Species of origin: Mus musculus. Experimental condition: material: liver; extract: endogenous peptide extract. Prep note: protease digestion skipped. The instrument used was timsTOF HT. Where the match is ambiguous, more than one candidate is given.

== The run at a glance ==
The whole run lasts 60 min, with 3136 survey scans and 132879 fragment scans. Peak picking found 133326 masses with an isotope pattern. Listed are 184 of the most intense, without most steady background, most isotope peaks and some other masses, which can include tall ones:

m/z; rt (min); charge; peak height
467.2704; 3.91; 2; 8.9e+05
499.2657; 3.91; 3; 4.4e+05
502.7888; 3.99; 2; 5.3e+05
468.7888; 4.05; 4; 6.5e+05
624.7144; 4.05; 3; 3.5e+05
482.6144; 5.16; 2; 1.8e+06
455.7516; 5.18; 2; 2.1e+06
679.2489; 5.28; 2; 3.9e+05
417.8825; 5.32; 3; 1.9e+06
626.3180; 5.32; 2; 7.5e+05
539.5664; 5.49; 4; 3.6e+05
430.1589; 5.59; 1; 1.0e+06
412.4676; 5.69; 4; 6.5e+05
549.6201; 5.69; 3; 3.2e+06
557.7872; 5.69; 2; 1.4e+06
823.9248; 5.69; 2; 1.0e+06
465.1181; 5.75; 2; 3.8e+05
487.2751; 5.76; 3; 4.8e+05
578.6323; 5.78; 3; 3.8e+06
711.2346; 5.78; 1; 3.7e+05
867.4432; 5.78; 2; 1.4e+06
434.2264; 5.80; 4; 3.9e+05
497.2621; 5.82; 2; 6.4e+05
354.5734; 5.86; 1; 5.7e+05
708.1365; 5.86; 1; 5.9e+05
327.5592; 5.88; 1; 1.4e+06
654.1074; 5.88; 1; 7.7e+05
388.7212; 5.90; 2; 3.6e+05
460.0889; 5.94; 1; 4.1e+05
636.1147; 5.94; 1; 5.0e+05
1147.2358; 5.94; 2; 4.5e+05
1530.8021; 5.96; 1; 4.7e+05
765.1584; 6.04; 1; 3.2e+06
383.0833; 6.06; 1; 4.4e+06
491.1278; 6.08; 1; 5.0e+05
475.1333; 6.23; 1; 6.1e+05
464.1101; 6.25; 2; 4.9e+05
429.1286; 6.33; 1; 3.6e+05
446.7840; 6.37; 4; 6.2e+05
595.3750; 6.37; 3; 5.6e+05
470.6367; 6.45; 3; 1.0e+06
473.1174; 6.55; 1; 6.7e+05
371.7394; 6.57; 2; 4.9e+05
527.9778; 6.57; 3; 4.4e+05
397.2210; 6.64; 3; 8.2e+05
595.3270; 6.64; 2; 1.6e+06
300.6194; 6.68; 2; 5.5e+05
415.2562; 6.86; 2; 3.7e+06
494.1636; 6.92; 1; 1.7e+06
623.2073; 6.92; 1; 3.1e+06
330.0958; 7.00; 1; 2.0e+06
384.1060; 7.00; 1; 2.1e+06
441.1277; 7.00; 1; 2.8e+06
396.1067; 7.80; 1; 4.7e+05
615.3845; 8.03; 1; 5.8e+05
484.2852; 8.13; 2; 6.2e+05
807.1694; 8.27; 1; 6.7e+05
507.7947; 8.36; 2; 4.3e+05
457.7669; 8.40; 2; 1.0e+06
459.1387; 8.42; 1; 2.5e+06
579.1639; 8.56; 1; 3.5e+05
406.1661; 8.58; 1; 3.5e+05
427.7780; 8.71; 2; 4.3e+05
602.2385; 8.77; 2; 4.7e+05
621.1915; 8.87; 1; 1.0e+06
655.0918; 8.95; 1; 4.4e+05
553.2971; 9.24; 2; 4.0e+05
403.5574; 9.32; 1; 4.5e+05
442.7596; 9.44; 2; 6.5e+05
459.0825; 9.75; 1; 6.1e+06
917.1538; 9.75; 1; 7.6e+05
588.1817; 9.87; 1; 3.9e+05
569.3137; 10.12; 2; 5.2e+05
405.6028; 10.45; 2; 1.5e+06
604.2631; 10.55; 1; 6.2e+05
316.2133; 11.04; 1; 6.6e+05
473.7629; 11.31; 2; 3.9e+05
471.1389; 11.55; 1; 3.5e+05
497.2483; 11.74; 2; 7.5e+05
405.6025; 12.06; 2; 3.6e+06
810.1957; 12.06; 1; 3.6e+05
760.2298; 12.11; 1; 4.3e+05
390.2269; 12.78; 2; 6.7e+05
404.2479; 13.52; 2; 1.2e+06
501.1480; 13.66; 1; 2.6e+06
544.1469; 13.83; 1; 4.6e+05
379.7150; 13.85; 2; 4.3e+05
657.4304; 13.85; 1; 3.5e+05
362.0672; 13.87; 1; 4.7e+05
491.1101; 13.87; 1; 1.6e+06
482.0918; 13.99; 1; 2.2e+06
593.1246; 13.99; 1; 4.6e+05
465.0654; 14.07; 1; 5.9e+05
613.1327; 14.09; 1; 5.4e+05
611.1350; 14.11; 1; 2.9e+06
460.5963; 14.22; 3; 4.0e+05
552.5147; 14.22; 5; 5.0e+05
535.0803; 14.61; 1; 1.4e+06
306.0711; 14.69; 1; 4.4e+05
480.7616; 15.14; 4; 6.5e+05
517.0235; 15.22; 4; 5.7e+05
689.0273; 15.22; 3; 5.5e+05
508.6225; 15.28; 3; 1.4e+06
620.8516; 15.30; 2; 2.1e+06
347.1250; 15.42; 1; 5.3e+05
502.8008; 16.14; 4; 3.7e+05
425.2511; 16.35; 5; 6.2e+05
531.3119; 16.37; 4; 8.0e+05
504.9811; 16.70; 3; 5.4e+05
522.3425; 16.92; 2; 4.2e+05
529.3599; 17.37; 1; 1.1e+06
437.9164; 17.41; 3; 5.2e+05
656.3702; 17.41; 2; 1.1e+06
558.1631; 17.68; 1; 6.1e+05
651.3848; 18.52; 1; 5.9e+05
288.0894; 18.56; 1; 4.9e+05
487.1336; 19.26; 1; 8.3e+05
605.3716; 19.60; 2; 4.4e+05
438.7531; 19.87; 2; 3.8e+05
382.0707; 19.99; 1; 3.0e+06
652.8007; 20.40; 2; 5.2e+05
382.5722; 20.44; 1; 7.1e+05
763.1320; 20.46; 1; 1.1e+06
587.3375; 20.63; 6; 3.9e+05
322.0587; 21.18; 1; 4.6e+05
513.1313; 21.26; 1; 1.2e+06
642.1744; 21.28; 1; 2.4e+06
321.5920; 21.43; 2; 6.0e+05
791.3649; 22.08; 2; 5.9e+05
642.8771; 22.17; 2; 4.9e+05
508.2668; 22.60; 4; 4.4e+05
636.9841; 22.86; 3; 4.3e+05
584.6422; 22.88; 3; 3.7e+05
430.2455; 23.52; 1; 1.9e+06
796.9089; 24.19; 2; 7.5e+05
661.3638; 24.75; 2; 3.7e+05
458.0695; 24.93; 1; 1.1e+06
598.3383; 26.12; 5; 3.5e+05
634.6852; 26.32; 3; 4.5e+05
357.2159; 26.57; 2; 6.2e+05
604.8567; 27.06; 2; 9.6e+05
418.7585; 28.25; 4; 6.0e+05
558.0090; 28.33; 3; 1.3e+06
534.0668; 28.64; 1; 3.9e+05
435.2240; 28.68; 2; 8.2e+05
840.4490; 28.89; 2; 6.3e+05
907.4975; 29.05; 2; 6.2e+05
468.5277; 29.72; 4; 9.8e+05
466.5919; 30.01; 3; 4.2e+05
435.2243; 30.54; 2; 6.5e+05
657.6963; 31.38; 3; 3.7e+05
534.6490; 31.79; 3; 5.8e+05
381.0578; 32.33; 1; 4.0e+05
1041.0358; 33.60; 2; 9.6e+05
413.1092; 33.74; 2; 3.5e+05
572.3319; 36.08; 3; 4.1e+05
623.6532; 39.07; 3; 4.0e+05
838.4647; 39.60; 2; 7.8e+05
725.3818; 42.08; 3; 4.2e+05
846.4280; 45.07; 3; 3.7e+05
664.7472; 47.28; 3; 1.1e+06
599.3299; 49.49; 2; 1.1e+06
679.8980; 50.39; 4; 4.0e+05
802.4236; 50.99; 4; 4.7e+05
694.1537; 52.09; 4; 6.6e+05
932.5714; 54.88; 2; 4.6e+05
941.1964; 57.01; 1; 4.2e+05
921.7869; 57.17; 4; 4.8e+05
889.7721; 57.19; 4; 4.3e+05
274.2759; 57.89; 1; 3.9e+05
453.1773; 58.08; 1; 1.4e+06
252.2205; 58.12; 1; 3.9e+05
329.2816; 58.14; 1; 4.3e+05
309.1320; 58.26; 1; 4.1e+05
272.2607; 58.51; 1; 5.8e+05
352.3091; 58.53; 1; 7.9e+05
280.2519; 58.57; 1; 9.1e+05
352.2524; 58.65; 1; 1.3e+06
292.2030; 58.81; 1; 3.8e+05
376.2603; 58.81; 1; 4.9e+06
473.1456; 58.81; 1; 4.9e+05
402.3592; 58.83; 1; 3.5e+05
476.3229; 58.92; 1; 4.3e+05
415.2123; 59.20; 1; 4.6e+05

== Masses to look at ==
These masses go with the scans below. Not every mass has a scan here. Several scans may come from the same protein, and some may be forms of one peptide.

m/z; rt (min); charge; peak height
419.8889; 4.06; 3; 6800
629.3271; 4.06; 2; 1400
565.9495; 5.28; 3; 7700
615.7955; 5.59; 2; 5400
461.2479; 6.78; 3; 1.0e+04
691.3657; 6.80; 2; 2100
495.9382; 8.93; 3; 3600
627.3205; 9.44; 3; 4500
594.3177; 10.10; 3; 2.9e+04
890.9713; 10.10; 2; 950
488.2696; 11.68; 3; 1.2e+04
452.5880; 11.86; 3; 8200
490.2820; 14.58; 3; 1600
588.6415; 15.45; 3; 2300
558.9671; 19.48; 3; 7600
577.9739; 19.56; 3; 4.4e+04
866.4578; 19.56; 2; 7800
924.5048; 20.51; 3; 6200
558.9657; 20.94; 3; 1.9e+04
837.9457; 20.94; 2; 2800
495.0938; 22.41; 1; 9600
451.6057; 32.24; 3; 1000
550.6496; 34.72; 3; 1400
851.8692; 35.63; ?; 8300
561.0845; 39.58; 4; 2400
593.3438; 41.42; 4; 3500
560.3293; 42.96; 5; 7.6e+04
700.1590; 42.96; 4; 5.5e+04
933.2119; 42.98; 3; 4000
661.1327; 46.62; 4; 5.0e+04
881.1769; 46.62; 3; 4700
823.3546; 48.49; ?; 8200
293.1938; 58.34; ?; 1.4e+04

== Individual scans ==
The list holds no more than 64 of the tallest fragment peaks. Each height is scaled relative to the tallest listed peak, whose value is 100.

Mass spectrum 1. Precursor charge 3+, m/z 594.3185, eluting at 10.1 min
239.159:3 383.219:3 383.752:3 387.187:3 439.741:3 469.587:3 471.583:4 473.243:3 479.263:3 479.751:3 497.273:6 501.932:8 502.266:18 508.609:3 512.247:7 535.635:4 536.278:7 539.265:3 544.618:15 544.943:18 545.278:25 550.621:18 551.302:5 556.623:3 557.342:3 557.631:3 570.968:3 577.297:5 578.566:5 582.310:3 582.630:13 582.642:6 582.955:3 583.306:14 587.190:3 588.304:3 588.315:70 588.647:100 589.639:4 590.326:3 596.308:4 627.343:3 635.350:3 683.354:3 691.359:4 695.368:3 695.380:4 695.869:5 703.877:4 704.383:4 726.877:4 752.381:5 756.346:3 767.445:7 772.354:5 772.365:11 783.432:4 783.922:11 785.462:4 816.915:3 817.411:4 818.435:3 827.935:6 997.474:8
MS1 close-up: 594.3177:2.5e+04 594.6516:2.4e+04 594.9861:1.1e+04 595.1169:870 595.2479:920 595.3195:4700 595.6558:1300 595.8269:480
Peaks accounted for: 512.247 y4+ | 772.365 y6+ | 997.474 y8+ | 691.359 y11++ | 726.877 y12++ | 783.432 y13++ | 635.350 b11++ | 703.877 b12++ | 818.435 y14-NH3++ | 767.445 b7-NH3+ | 695.368 b12-NH3++ | 752.381 b13-NH3++ | 816.915 b14-NH3++ | 588.315 precursor-H2O+++ | 588.647 precursor-NH3+++ | 695.869 b12-NH3++ iso1 | 704.383 b12++ iso1 | 817.411 b14-NH3++ iso1
Best hit: QSLAKKQPQPYHNEL
Match confidence: 0.99

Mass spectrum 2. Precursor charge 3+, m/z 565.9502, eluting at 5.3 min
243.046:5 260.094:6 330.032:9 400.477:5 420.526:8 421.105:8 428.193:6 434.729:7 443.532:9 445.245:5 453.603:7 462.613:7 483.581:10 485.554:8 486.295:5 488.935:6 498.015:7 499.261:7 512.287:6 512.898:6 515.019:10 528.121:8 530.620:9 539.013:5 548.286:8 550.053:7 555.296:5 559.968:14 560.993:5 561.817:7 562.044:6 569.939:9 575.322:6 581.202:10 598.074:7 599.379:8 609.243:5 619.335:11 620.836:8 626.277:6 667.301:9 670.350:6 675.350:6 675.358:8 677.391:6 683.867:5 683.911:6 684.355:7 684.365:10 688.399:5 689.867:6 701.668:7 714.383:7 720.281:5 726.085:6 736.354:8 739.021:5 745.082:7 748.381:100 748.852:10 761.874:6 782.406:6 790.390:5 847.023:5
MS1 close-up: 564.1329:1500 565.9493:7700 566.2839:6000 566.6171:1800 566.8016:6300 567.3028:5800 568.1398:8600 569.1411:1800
Peaks accounted for: 670.350 y5+ | 512.287 y8++ | 561.817 y9++ | 619.335 y10++ | 683.867 y11++ | 748.381 y12++ | 675.350 y11-NH3++ | 761.874 b13-H2O++
Best hit: AEEEDVPKQKERTH
Match confidence: 0.90

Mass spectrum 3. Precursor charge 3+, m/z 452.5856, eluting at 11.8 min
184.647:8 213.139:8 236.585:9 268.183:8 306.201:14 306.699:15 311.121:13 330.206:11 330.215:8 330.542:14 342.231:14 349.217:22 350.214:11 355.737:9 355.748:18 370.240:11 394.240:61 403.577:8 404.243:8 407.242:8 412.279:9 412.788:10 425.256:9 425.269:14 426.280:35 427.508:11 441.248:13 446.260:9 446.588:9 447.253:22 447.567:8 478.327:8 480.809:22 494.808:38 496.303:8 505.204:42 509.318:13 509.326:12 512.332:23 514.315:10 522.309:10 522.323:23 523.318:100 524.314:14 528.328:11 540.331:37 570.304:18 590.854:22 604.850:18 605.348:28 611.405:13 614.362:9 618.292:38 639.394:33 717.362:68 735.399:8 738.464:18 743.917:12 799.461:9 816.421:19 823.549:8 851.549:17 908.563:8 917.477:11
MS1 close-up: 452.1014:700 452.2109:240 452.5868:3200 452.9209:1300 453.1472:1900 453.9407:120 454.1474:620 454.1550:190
Peaks accounted for: 311.121 y2+ | 505.204 y4+ | 618.292 y5+ | 717.362 y6+ | 816.421 y7+ | 917.477 y8+ | 342.231 b3+ | 540.331 b5+ | 639.394 b6+ | 738.464 b7+ | 851.549 b8+ | 426.280 b8++ | 494.808 b9++ | 523.318 b10++ | 604.850 b11++ | 522.309 b5-H2O+ | 514.315 b10-H2O++ | 512.332 a5+ | 611.405 a6+ | 823.549 a8+ | 446.588 precursor-H2O+++ | 407.242 int VLHG
Best hit: GRKPTVVLHGYE
Match confidence: 0.99

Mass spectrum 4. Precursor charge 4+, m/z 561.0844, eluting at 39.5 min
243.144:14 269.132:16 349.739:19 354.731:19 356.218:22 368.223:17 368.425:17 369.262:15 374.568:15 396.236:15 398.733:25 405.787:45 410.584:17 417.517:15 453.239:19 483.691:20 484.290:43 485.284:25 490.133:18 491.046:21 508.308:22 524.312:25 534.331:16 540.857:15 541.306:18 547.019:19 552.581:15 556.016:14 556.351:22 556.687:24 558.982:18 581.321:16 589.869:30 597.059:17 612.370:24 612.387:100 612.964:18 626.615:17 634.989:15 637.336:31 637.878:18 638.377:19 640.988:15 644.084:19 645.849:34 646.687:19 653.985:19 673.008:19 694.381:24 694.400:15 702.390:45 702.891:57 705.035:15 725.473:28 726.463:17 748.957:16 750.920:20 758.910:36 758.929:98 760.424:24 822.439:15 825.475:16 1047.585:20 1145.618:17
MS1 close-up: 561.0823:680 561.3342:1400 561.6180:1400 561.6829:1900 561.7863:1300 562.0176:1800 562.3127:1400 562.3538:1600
Peaks accounted for: 508.308 y4+ | 694.400 y5+ | 822.439 y6+ | 1047.585 y8+ | 524.312 y8++ | 581.321 y9++ | 645.849 y10++ | 702.390 y11++ | 758.929 y12++ | 369.262 b3+ | 484.290 b4+ | 612.387 b5+ | 725.473 b6+ | 637.336 y10-NH3++ | 637.878 b11-NH3++ | 356.218 int LIE | 638.377 b11-NH3++ iso1 | 702.891 y11++ iso1
Best hit: RVLDKILIENPKQWLTFK
Match confidence: 0.99

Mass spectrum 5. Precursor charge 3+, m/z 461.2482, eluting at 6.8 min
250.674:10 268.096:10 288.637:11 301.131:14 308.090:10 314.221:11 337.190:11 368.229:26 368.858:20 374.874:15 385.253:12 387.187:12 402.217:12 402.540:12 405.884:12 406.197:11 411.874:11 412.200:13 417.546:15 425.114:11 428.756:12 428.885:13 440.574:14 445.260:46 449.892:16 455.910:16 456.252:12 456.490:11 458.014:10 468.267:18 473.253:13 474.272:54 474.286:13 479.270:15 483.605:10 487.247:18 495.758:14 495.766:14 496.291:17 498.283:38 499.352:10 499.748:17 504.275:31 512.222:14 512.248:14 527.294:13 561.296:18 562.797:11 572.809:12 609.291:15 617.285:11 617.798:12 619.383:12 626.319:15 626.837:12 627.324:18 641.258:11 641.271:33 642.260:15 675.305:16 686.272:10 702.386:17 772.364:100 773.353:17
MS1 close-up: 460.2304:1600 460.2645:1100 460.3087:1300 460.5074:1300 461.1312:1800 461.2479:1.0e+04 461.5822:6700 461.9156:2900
Compared with scan 1, the neutral mass is about 399.21 Da lighter. The peaks in common include scan 1's y4+ and y6+. Shifted by that mass, divided by the ion's charge: that scan's b12++ to 504.275 (b8++ here).
Peaks accounted for: 512.248 y4+ | 675.305 y5+ | 772.364 y6+ | 627.324 y10++ | 385.253 b3+ | 504.275 b8++ | 561.296 b9++ | 368.229 b3-NH3+ | 495.758 b8-NH3++ | 512.222 int PYHN | 641.271 int PYHNE
Best hit: KKQPQPYHNEL
Match confidence: 0.99

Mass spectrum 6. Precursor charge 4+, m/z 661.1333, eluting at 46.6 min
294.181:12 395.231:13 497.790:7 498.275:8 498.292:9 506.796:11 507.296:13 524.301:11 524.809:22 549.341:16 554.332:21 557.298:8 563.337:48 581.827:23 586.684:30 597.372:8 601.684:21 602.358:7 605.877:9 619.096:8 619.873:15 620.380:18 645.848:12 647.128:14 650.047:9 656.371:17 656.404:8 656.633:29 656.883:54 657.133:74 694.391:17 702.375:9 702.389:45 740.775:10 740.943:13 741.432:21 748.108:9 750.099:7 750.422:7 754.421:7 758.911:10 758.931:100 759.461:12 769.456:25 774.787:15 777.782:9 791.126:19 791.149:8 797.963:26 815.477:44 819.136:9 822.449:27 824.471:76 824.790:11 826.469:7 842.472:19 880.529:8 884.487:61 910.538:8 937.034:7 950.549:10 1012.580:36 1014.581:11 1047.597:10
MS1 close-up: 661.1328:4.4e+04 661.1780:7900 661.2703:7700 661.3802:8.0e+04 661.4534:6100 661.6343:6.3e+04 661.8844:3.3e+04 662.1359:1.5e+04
Compared with scan 4, the neutral mass is about 400.20 Da heavier. Shared peaks include scan 4's y5+, y6+, y8+, y8++, y10++, y11++ and y12++. Moved by the same mass: that scan's b3+ to 769.456 (b7+ here), b4+ to 884.487 (b8+ here), b5+ to 1012.580 (b9+ here).
Peaks accounted for: 294.181 y2+ | 395.231 y3+ | 694.391 y5+ | 822.449 y6+ | 950.549 y7+ | 1047.597 y8+ | 524.301 y8++ | 645.848 y10++ | 702.389 y11++ | 758.931 y12++ | 815.477 y13++ | 586.684 y14+++ | 937.034 y15++ | 824.471 y20+++ | 557.298 b5+ | 656.371 b6+ | 769.456 b7+ | 884.487 b8+ | 1012.580 b9+ | 506.796 b9++ | 563.337 b10++ | 619.873 b11++ | 740.943 b13++ | 797.963 b14++ | 910.538 b16++ | 650.047 b17+++ | 750.422 y12-NH3++ | 497.790 b9-H2O++ | 498.275 b9-NH3++ | 554.332 b10-H2O++ | 656.633 precursor-H2O++++ | 656.883 precursor-NH3++++ | 754.421 int PKQWLT | 507.296 b9++ iso1 | 620.380 b11++ iso1 | 657.133 precursor-NH3++++ iso1
Best hit: GLTERVLDKILIENPKQWLTFK
Match confidence: 0.99

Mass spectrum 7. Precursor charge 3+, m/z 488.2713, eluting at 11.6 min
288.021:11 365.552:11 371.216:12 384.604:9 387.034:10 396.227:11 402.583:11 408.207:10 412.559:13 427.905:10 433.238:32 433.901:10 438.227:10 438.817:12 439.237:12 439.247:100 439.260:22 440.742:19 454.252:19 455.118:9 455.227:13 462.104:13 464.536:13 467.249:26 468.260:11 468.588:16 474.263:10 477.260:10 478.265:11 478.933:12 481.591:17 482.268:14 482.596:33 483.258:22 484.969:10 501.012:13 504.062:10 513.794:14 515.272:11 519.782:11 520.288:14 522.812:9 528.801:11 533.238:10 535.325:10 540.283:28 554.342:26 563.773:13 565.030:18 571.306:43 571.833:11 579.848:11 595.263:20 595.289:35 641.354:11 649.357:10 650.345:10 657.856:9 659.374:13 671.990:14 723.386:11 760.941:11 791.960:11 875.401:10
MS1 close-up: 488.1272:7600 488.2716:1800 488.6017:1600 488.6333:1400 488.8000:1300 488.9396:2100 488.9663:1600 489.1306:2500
Peaks accounted for: 595.289 y5+ | 455.227 y8++ | 540.283 y10++ | 412.559 y11+++ | 554.342 b5+ | 513.794 b10++ | 571.306 b11++ | 649.357 b12++ | 482.268 precursor-H2O+++ | 482.596 precursor-NH3+++
Best hit: NIRAVASRSADRF
Match confidence: 0.99

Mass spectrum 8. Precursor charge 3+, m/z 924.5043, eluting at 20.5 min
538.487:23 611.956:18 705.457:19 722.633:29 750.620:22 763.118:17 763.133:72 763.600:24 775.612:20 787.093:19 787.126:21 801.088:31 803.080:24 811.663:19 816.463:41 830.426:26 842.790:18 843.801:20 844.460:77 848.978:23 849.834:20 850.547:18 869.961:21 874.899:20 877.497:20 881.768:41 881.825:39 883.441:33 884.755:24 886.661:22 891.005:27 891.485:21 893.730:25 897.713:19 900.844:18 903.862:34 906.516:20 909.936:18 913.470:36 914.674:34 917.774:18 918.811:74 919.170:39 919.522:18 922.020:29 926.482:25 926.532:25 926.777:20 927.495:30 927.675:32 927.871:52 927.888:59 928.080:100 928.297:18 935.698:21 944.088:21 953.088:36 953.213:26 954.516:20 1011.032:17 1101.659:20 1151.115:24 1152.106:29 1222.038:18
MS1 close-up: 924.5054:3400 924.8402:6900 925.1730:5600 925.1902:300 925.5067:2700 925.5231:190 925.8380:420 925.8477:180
Peaks accounted for: 1151.115 y20++ | 919.522 b8-H2O+ | 918.811 precursor-NH3+++
Best hit: IQKTPQIQVYSRHPPENGKPNILN
Match confidence: 0.60

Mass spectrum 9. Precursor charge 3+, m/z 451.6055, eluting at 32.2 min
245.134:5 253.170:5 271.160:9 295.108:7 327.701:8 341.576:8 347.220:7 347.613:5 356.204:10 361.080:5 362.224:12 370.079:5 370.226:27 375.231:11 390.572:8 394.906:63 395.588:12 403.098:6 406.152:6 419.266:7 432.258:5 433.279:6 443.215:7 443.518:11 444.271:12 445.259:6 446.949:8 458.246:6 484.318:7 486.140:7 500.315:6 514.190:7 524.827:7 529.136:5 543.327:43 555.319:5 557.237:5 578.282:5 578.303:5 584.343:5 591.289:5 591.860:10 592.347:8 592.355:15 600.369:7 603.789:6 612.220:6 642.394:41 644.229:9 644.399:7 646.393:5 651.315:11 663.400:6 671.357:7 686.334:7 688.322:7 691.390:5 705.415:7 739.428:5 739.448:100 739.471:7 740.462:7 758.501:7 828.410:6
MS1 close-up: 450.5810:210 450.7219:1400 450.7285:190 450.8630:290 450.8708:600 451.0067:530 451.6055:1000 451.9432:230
Peaks accounted for: 375.231 y3+ | 432.258 y4+ | 642.394 y6+ | 739.448 y7+ | 370.226 y7++ | 543.327 y10++ | 591.860 y11++ | 394.906 y11+++
Best hit: GIPFAKPPLGSLR
Match confidence: 0.99

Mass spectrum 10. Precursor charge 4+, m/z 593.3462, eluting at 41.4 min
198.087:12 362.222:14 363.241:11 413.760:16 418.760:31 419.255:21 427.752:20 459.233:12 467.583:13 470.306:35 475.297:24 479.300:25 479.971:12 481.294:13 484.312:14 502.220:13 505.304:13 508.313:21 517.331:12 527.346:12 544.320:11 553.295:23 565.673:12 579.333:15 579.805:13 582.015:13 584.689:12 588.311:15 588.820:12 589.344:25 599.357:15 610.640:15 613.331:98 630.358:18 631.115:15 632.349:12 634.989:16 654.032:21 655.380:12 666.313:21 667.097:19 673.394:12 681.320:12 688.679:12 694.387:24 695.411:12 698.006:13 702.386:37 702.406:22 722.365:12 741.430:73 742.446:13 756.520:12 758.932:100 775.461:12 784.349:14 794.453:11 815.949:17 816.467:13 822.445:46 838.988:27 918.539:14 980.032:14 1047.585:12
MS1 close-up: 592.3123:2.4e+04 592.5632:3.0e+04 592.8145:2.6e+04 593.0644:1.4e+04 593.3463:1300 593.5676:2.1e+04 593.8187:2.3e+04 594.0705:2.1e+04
Relative to scan 4, this peptide measures about 129.05 Da heavier. Shared peaks include that scan's y4+, y5+, y6+, y8+, y11++ and y12++. Shifted by that mass: scan 4's b4+ to 613.331 (b5+ here), b5+ to 741.430 (b6+ here).
Peaks accounted for: 508.313 y4+ | 694.387 y5+ | 822.445 y6+ | 1047.585 y8+ | 702.386 y11++ | 758.932 y12++ | 613.331 b5+ | 741.430 b6+ | 427.752 b7++ | 838.988 b14++ | 418.760 b7-H2O++ | 475.297 b8-H2O++ | 702.406 b12-NH3++
Best hit: ERVLDKILIENPKQWLTFK
Match confidence: 0.90

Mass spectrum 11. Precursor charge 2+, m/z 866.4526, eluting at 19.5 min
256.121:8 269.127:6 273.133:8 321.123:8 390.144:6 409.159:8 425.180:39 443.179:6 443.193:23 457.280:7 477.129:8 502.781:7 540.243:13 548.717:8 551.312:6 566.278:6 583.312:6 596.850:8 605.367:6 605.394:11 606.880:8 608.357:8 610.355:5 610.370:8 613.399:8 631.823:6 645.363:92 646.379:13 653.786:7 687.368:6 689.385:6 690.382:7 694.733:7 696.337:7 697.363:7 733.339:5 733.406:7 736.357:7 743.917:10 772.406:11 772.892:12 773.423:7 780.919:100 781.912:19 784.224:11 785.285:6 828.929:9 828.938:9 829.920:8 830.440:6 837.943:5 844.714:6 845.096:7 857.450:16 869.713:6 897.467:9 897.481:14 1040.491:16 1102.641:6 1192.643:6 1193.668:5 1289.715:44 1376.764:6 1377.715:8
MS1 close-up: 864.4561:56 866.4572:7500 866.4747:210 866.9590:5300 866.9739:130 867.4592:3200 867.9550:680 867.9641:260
Peaks accounted for: 610.370 y6+ | 897.481 y9+ | 596.850 y12++ | 1289.715 y13+ | 645.363 y13++ | 1376.764 y14+ | 780.919 y16++ | 837.943 y17++ | 269.127 b3+ | 443.193 b5+ | 540.243 b6+ | 736.357 b8+ | 772.406 b16++ | 828.938 b17++ | 425.180 b5-H2O+ | 857.450 precursor-H2O++ | 583.312 int PVVDTA
Best hit: GNPSSPPVVDTAHGKVLG
Match confidence: 0.99

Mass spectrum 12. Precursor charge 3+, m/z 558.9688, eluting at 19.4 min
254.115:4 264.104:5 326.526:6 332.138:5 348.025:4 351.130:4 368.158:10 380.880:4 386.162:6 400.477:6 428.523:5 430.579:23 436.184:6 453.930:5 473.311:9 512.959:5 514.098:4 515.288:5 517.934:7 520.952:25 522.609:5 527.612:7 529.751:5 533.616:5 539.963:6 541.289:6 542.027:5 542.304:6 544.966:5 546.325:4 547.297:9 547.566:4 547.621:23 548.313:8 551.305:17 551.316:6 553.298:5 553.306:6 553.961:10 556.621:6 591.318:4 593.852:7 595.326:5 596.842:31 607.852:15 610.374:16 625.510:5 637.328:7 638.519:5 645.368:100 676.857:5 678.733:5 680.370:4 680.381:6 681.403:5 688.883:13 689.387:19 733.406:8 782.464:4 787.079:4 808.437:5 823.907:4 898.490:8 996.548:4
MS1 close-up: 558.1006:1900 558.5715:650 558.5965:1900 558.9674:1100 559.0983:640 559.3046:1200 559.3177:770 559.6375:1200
Compared with scan 11, this peptide measures about 57.01 Da lighter. Recurring here: that scan's y6+, y12++ and y13++.
Peaks accounted for: 473.311 y5+ | 610.374 y6+ | 681.403 y7+ | 782.464 y8+ | 996.548 y10+ | 548.313 y11++ | 596.842 y12++ | 645.368 y13++ | 688.883 y14++ | 520.952 y16+++ | 386.162 b4+ | 680.370 y14-NH3++ | 368.158 b4-H2O+ | 553.298 precursor-NH3+++ | 689.387 y14++ iso1
Best hit: NPSSPPVVDTAHGKVLG
Match confidence: 0.99

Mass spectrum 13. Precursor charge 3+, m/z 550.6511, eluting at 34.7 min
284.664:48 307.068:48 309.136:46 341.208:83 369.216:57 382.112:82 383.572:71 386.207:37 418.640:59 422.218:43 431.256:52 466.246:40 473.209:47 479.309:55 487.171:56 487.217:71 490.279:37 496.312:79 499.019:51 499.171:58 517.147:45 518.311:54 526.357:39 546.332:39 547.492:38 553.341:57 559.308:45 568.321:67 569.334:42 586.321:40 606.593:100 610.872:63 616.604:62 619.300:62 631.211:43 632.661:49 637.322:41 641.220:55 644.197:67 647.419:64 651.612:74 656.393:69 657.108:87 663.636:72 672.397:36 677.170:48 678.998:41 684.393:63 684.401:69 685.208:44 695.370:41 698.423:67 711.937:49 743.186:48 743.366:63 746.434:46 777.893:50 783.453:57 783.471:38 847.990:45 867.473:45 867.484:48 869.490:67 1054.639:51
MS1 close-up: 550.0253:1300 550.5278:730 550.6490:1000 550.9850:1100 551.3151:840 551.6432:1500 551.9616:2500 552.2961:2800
Peaks accounted for: 431.256 y5+ | 568.321 y6+ | 284.664 y6++ | 341.208 y7++ | 867.484 y8+ | 553.341 b5+ | 684.393 b6+ | 783.453 b7+ | 656.393 a6+
Best hit: SRLPVMVWIHGGGLK
Match confidence: 0.90

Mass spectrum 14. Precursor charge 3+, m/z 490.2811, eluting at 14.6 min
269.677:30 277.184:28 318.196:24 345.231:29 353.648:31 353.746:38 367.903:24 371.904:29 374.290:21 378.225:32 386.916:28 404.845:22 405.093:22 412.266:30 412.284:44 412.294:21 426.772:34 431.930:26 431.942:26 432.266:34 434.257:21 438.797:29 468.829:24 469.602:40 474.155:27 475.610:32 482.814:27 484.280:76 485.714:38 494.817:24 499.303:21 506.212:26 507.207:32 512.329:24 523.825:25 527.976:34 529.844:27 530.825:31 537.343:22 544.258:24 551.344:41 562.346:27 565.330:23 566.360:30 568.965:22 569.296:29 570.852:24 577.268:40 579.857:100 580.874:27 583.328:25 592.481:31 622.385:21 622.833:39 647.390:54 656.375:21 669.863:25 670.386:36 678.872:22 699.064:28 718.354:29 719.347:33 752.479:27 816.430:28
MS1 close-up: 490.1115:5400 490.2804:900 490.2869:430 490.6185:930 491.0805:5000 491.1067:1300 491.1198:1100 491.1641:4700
Relative to scan 3, the neutral mass is about 113.09 Da heavier. Recurring here: that scan's y7+. Moved by the same mass, divided by the ion's charge: scan 3's b6+ to 752.479 (b7+ here), b8++ to 482.814 (b9++ here), b9++ to 551.344 (b10++ here), b10++ to 579.857 (b11++ here).
Peaks accounted for: 816.430 y7+ | 752.479 b7+ | 482.814 b9++ | 551.344 b10++ | 579.857 b11++ | 669.863 y12-NH3++ | 570.852 b11-H2O++ | 484.280 precursor-H2O+++
Best hit: LGRKPTVVLHGYE
Match confidence: 0.90

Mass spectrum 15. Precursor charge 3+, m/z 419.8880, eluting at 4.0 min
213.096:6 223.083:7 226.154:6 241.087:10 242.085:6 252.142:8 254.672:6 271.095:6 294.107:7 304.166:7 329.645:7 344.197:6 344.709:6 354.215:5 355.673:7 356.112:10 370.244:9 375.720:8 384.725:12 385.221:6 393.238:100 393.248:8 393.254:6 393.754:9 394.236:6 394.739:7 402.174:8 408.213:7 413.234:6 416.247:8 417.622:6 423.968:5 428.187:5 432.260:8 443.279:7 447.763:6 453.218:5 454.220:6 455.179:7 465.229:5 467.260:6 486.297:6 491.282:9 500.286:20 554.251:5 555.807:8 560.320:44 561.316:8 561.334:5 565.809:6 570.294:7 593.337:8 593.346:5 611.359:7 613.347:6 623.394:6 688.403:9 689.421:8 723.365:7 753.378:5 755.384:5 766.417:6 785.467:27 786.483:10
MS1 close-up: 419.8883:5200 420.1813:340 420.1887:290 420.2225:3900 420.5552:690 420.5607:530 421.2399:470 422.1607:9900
Peaks accounted for: 304.166 y2+ | 432.260 y3+ | 560.320 y4+ | 344.709 y5++ | 785.467 y6+ | 393.238 y6++ | 500.286 y8++ | 384.725 y6-NH3++ | 491.282 y8-H2O++ | 555.807 y9-H2O++ | 241.087 b2-H2O+ | 356.112 b3-H2O+ | 455.179 b4-H2O+ | 226.154 int PK | 354.215 int PKQ | 611.359 int PKQKE
Best hit: EEDVPKQKER
Match confidence: 0.99

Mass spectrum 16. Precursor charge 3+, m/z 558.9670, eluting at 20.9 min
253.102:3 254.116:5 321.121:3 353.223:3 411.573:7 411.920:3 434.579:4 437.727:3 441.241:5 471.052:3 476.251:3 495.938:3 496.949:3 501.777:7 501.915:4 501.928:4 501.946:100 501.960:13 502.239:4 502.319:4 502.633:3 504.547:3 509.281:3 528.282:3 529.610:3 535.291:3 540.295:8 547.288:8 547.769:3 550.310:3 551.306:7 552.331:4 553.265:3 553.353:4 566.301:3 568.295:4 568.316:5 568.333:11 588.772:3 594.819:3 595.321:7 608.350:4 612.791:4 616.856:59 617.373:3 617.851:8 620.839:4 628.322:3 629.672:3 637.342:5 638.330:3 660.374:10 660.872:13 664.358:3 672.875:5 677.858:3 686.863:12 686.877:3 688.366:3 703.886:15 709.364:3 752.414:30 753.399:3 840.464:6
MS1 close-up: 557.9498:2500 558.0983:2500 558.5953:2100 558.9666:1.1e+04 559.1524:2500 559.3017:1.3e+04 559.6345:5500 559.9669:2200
Against scan 11, this peptide measures about 57.01 Da lighter. Moved by the same mass, divided by the ion's charge: that scan's y6+ to 553.353 (y5+ here), y9+ to 840.464 (y8+ here), y12++ to 568.333 (y11++ here), y13++ to 616.856 (y12++ here), y16++ to 752.414 (y15++ here).
Peaks accounted for: 553.353 y5+ | 840.464 y8+ | 568.333 y11++ | 616.856 y12++ | 660.374 y13++ | 703.886 y14++ | 752.414 y15++ | 501.946 y15+++ | 608.350 y12-NH3++ | 660.872 y13++ iso1
Best hit: GNPSSPPVVDTAHGKVL
Match confidence: 0.90

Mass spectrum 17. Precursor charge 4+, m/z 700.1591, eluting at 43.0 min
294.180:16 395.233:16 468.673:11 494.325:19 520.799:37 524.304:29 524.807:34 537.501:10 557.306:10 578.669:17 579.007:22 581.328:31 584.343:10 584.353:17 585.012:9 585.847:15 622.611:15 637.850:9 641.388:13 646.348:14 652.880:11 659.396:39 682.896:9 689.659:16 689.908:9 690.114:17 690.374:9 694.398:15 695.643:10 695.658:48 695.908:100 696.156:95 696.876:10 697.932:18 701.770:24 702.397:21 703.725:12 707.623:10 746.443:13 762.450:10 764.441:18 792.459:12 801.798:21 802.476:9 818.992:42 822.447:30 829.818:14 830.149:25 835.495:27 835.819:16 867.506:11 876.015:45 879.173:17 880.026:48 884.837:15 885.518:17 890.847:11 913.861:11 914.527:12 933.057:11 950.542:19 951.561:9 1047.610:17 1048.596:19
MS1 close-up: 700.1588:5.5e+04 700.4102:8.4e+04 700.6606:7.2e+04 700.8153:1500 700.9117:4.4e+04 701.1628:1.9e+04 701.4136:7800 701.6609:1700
Against scan 6, the neutral mass is about 156.10 Da heavier. The peaks in common include that scan's y2+, y3+, y5+, y6+, y7+, y8+, y8++ and y11++. Shifted by that mass, divided by the ion's charge: scan 6's b10++ to 641.388 (b11++ here), b11++ to 697.932 (b12++ here), b13++ to 818.992 (b14++ here), b14++ to 876.015 (b15++ here).
Peaks accounted for: 294.180 y2+ | 395.233 y3+ | 694.398 y5+ | 822.447 y6+ | 950.542 y7+ | 1047.610 y8+ | 524.304 y8++ | 581.328 y9++ | 702.397 y11++ | 557.306 b5+ | 520.799 b9++ | 641.388 b11++ | 697.932 b12++ | 818.992 b14++ | 876.015 b15++ | 584.343 b15+++ | 659.396 b17+++ | 801.798 b20+++ | 835.495 b21+++ | 867.506 b15-NH3++ | 695.658 precursor-H2O++++ | 695.908 precursor-NH3++++ | 524.807 y8++ iso1 | 696.156 precursor-NH3++++ iso1
Best hit: RGLTERVLDKILIENPKQWLTFK
Match confidence: 0.99

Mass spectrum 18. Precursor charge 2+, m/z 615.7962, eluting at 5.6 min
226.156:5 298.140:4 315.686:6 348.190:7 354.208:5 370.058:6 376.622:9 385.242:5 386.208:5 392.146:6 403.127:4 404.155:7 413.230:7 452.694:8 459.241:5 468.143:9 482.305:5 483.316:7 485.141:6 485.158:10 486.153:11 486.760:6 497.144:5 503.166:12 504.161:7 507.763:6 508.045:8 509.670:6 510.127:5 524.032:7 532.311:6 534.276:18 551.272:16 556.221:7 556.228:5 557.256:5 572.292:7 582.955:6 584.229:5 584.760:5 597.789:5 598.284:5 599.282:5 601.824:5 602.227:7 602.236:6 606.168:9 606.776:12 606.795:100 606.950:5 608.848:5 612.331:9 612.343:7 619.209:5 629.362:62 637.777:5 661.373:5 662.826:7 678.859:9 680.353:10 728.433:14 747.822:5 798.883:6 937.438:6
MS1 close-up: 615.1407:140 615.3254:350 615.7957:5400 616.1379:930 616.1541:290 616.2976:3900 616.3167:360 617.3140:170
Peaks accounted for: 532.311 y4+ | 629.362 y5+ | 728.433 y6+ | 486.760 y8++ | 551.272 y9++ | 503.166 b4+ | 602.227 b5+ | 386.208 y3-H2O+ | 612.331 y5-NH3+ | 413.230 y7-H2O++ | 485.158 b4-H2O+ | 584.229 b5-H2O+ | 937.438 b8-H2O+ | 606.795 precursor-H2O++ | 226.156 int PK
Best hit: EEEDVPKQKE
Match confidence: 0.99

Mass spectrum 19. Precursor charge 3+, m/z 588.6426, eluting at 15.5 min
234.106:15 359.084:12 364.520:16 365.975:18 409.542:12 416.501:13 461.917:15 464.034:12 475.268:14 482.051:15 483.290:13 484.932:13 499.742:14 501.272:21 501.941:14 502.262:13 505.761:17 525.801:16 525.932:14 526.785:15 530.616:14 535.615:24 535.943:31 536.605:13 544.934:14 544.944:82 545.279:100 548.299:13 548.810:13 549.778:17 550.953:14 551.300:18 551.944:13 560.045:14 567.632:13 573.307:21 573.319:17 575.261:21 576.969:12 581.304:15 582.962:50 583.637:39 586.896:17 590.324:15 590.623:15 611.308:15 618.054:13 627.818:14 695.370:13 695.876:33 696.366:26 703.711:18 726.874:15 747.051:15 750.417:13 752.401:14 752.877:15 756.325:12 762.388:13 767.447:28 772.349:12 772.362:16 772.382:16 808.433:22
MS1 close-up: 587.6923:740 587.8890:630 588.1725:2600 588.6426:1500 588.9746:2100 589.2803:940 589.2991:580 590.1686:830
Compared with scan 1, this peptide measures about 17.03 Da lighter. The peaks in common include that scan's y6+ and y12++. Moved by the same mass, divided by the ion's charge: scan 1's b12++ to 695.370.
Peaks accounted for: 772.362 y6+ | 726.874 y12++ | 767.447 b7+ | 695.370 b12++ | 752.401 b13++ | 750.417 b7-NH3+ | 582.962 precursor-NH3+++
Best hit: (pyro)-QSLAKKQPQPYHNEL
Match confidence: 0.90

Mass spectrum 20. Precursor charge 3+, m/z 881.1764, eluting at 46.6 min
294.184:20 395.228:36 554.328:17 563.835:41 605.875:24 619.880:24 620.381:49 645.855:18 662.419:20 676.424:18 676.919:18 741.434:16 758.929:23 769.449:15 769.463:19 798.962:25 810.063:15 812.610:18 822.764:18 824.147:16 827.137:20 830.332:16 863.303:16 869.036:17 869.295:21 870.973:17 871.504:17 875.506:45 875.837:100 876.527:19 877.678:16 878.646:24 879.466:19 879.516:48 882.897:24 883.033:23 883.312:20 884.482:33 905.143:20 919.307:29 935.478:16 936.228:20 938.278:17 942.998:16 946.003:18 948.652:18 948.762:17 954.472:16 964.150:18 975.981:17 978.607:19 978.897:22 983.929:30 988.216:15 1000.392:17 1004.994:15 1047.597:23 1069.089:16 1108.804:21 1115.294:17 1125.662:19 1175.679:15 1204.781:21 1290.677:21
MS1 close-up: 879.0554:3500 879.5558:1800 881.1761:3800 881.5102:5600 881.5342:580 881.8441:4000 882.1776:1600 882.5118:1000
The same neutral mass as scan 6, in a different charge state and at about the same time. The peaks in common include that scan's b7+, b8+, b11++, y2+, y3+, y8+, y10++ and y12++.
Peaks accounted for: 294.184 y2+ | 395.228 y3+ | 1047.597 y8+ | 1290.677 y10+ | 645.855 y10++ | 758.929 y12++ | 879.516 y14++ | 769.463 b7+ | 884.482 b8+ | 1125.662 b10+ | 619.880 b11++ | 676.424 b12++ | 554.328 b10-H2O++ | 875.506 precursor-NH3+++ | 676.919 b12++ iso1 | 875.837 precursor-NH3+++ iso1
Best hit: GLTERVLDKILIENPKQWLTFK
Match confidence: 0.90

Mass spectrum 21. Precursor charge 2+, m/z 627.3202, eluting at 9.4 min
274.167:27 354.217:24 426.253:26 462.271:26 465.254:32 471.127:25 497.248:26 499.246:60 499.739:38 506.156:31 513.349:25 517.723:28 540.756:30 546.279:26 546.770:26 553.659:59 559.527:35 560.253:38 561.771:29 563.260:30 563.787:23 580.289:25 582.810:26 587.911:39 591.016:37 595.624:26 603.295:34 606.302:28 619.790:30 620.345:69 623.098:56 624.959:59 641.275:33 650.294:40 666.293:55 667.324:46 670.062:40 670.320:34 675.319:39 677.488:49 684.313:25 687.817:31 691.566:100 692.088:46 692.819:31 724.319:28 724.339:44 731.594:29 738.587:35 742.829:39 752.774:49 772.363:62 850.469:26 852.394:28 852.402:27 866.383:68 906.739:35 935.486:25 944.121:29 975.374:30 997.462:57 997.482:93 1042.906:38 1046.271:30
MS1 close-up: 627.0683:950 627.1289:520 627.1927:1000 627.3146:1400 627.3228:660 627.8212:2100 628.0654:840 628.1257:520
Relative to scan 5, the neutral mass is about 128.10 Da lighter. Shared peaks include scan 5's y5+ and y6+. Moved by the same mass, divided by the ion's charge: that scan's b9++ to 497.248 (b8++ here).
Peaks accounted for: 675.319 y5+ | 772.363 y6+ | 997.482 y8+ | 499.246 y8++ | 563.260 y9++ | 354.217 b3+ | 497.248 b8++ | 561.771 b9++ | 465.254 b4-NH3+
Best hit: KQPQPYHNEL
Match confidence: 0.80

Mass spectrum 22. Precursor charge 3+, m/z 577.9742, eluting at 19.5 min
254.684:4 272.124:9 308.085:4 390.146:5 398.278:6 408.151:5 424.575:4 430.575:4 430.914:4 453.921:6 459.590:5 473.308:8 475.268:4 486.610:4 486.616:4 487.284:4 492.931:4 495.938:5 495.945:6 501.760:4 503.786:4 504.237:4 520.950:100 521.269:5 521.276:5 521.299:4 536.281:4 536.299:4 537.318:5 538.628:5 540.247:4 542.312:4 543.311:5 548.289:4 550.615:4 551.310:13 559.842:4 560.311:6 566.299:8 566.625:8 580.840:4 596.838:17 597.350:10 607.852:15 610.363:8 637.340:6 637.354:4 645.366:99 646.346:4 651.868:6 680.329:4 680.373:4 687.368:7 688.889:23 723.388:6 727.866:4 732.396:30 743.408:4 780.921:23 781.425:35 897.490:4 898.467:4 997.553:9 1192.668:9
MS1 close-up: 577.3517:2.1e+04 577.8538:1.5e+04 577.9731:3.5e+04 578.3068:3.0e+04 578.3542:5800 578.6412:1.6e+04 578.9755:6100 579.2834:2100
The same neutral mass as scan 11, in a different charge state and at about the same time. Shared peaks include that scan's b6+, y6+, y9+, y12++, y13++ and y16++.
Peaks accounted for: 473.308 y5+ | 610.363 y6+ | 897.490 y9+ | 1192.668 y12+ | 596.838 y12++ | 645.366 y13++ | 688.889 y14++ | 732.396 y15++ | 780.921 y16++ | 520.950 y16+++ | 540.247 b6+ | 398.278 y4-H2O+ | 680.373 y14-NH3++ | 723.388 y15-H2O++ | 272.124 int PSS | 781.425 y16++ iso1
Best hit: GNPSSPPVVDTAHGKVLG
Match confidence: 0.90

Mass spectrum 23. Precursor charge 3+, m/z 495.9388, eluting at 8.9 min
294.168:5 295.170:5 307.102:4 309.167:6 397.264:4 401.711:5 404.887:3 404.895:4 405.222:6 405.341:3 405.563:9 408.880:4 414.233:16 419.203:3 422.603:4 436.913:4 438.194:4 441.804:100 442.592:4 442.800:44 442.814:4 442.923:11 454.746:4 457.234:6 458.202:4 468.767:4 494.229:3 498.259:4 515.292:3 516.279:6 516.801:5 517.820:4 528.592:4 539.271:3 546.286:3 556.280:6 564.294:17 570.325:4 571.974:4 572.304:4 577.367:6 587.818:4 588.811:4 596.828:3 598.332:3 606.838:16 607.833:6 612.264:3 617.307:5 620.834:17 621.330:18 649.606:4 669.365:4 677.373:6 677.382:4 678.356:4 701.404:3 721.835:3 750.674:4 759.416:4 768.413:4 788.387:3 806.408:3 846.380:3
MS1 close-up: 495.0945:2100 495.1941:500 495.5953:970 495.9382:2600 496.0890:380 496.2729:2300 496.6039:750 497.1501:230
Peaks accounted for: 570.325 y5+ | 596.828 y11++ | 294.168 b2+ | 617.307 b5+ | 309.167 b5++ | 788.387 b7+ | 564.294 b10++ | 620.834 b11++ | 677.373 b12++ | 587.818 y11-H2O++ | 498.259 b9-H2O++ | 621.330 b11++ iso1
Best hit: RHPPENGKPNILN
Match confidence: 0.99

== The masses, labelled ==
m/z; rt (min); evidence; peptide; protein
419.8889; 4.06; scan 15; EEDVPKQKER; Mrpl12
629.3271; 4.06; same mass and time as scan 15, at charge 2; EEDVPKQKER; Mrpl12
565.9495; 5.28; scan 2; AEEEDVPKQKERTH; Mrpl12
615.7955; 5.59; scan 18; EEEDVPKQKE; Mrpl12
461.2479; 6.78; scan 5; KKQPQPYHNEL; Ces1f
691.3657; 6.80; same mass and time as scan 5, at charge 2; KKQPQPYHNEL; Ces1f
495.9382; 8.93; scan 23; RHPPENGKPNILN; B2m
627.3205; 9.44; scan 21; KQPQPYHNEL (uncertain); Ces1f, if the peptide is right
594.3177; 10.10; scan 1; QSLAKKQPQPYHNEL; Ces1f
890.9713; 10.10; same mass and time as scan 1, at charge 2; QSLAKKQPQPYHNEL; Ces1f
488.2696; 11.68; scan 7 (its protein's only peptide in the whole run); NIRAVASRSADRF; Pno1 (rests on one peptide)
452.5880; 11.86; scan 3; GRKPTVVLHGYE; Cyp2c37 (or a close relative)
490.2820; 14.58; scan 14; LGRKPTVVLHGYE; Cyp2c37 (or a close relative)
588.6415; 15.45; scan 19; (pyro)-QSLAKKQPQPYHNEL; Ces1f
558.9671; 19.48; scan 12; NPSSPPVVDTAHGKVLG; Ces1f
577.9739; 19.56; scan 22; GNPSSPPVVDTAHGKVLG; Ces1f
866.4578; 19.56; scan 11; GNPSSPPVVDTAHGKVLG; Ces1f
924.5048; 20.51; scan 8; IQKTPQIQVYSRHPPENGKPNILN (uncertain); B2m, if the peptide is right
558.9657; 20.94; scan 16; GNPSSPPVVDTAHGKVL; Ces1f
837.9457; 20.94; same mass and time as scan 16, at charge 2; GNPSSPPVVDTAHGKVL; Ces1f
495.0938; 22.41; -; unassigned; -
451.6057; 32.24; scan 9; GIPFAKPPLGSLR; Ces1f
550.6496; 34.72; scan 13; SRLPVMVWIHGGGLK; Ces1f
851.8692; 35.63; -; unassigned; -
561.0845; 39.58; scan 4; RVLDKILIENPKQWLTFK; Pter
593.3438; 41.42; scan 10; ERVLDKILIENPKQWLTFK; Pter
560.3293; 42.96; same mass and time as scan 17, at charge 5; RGLTERVLDKILIENPKQWLTFK; Pter
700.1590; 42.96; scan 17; RGLTERVLDKILIENPKQWLTFK; Pter
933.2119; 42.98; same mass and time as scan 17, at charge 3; RGLTERVLDKILIENPKQWLTFK; Pter
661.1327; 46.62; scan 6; GLTERVLDKILIENPKQWLTFK; Pter
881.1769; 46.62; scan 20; GLTERVLDKILIENPKQWLTFK; Pter
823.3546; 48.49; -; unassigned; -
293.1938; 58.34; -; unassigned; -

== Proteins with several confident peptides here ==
- Scans 1, 5, 9, 11, 12, 13, 16, 19 and 22: 7 peptides of Carboxylesterase 1F (Ces1f, Q91WU0). These scans cover residues 18-35, 52-64, 131-145 and 547-561 of its 561 residues. Scan 21 may belong here too.
- Scans 2, 15 and 18: 3 peptides of Large ribosomal subunit protein bL12m (Mrpl12, Q9DB15). These scans cover residues 119-132 of its 201 residues.
- Scans 3 and 14: 2 peptides of Cytochrome P450 2C37 (Cyp2c37, P56654). These scans cover residues 69-81 of its 490 residues. Each could also come from a close relative.
- Scans 4, 6, 10, 17 and 20: 4 peptides of N-acetyltaurine hydrolase (Pter, Q60866). These scans cover residues 327-349 of its 349 residues.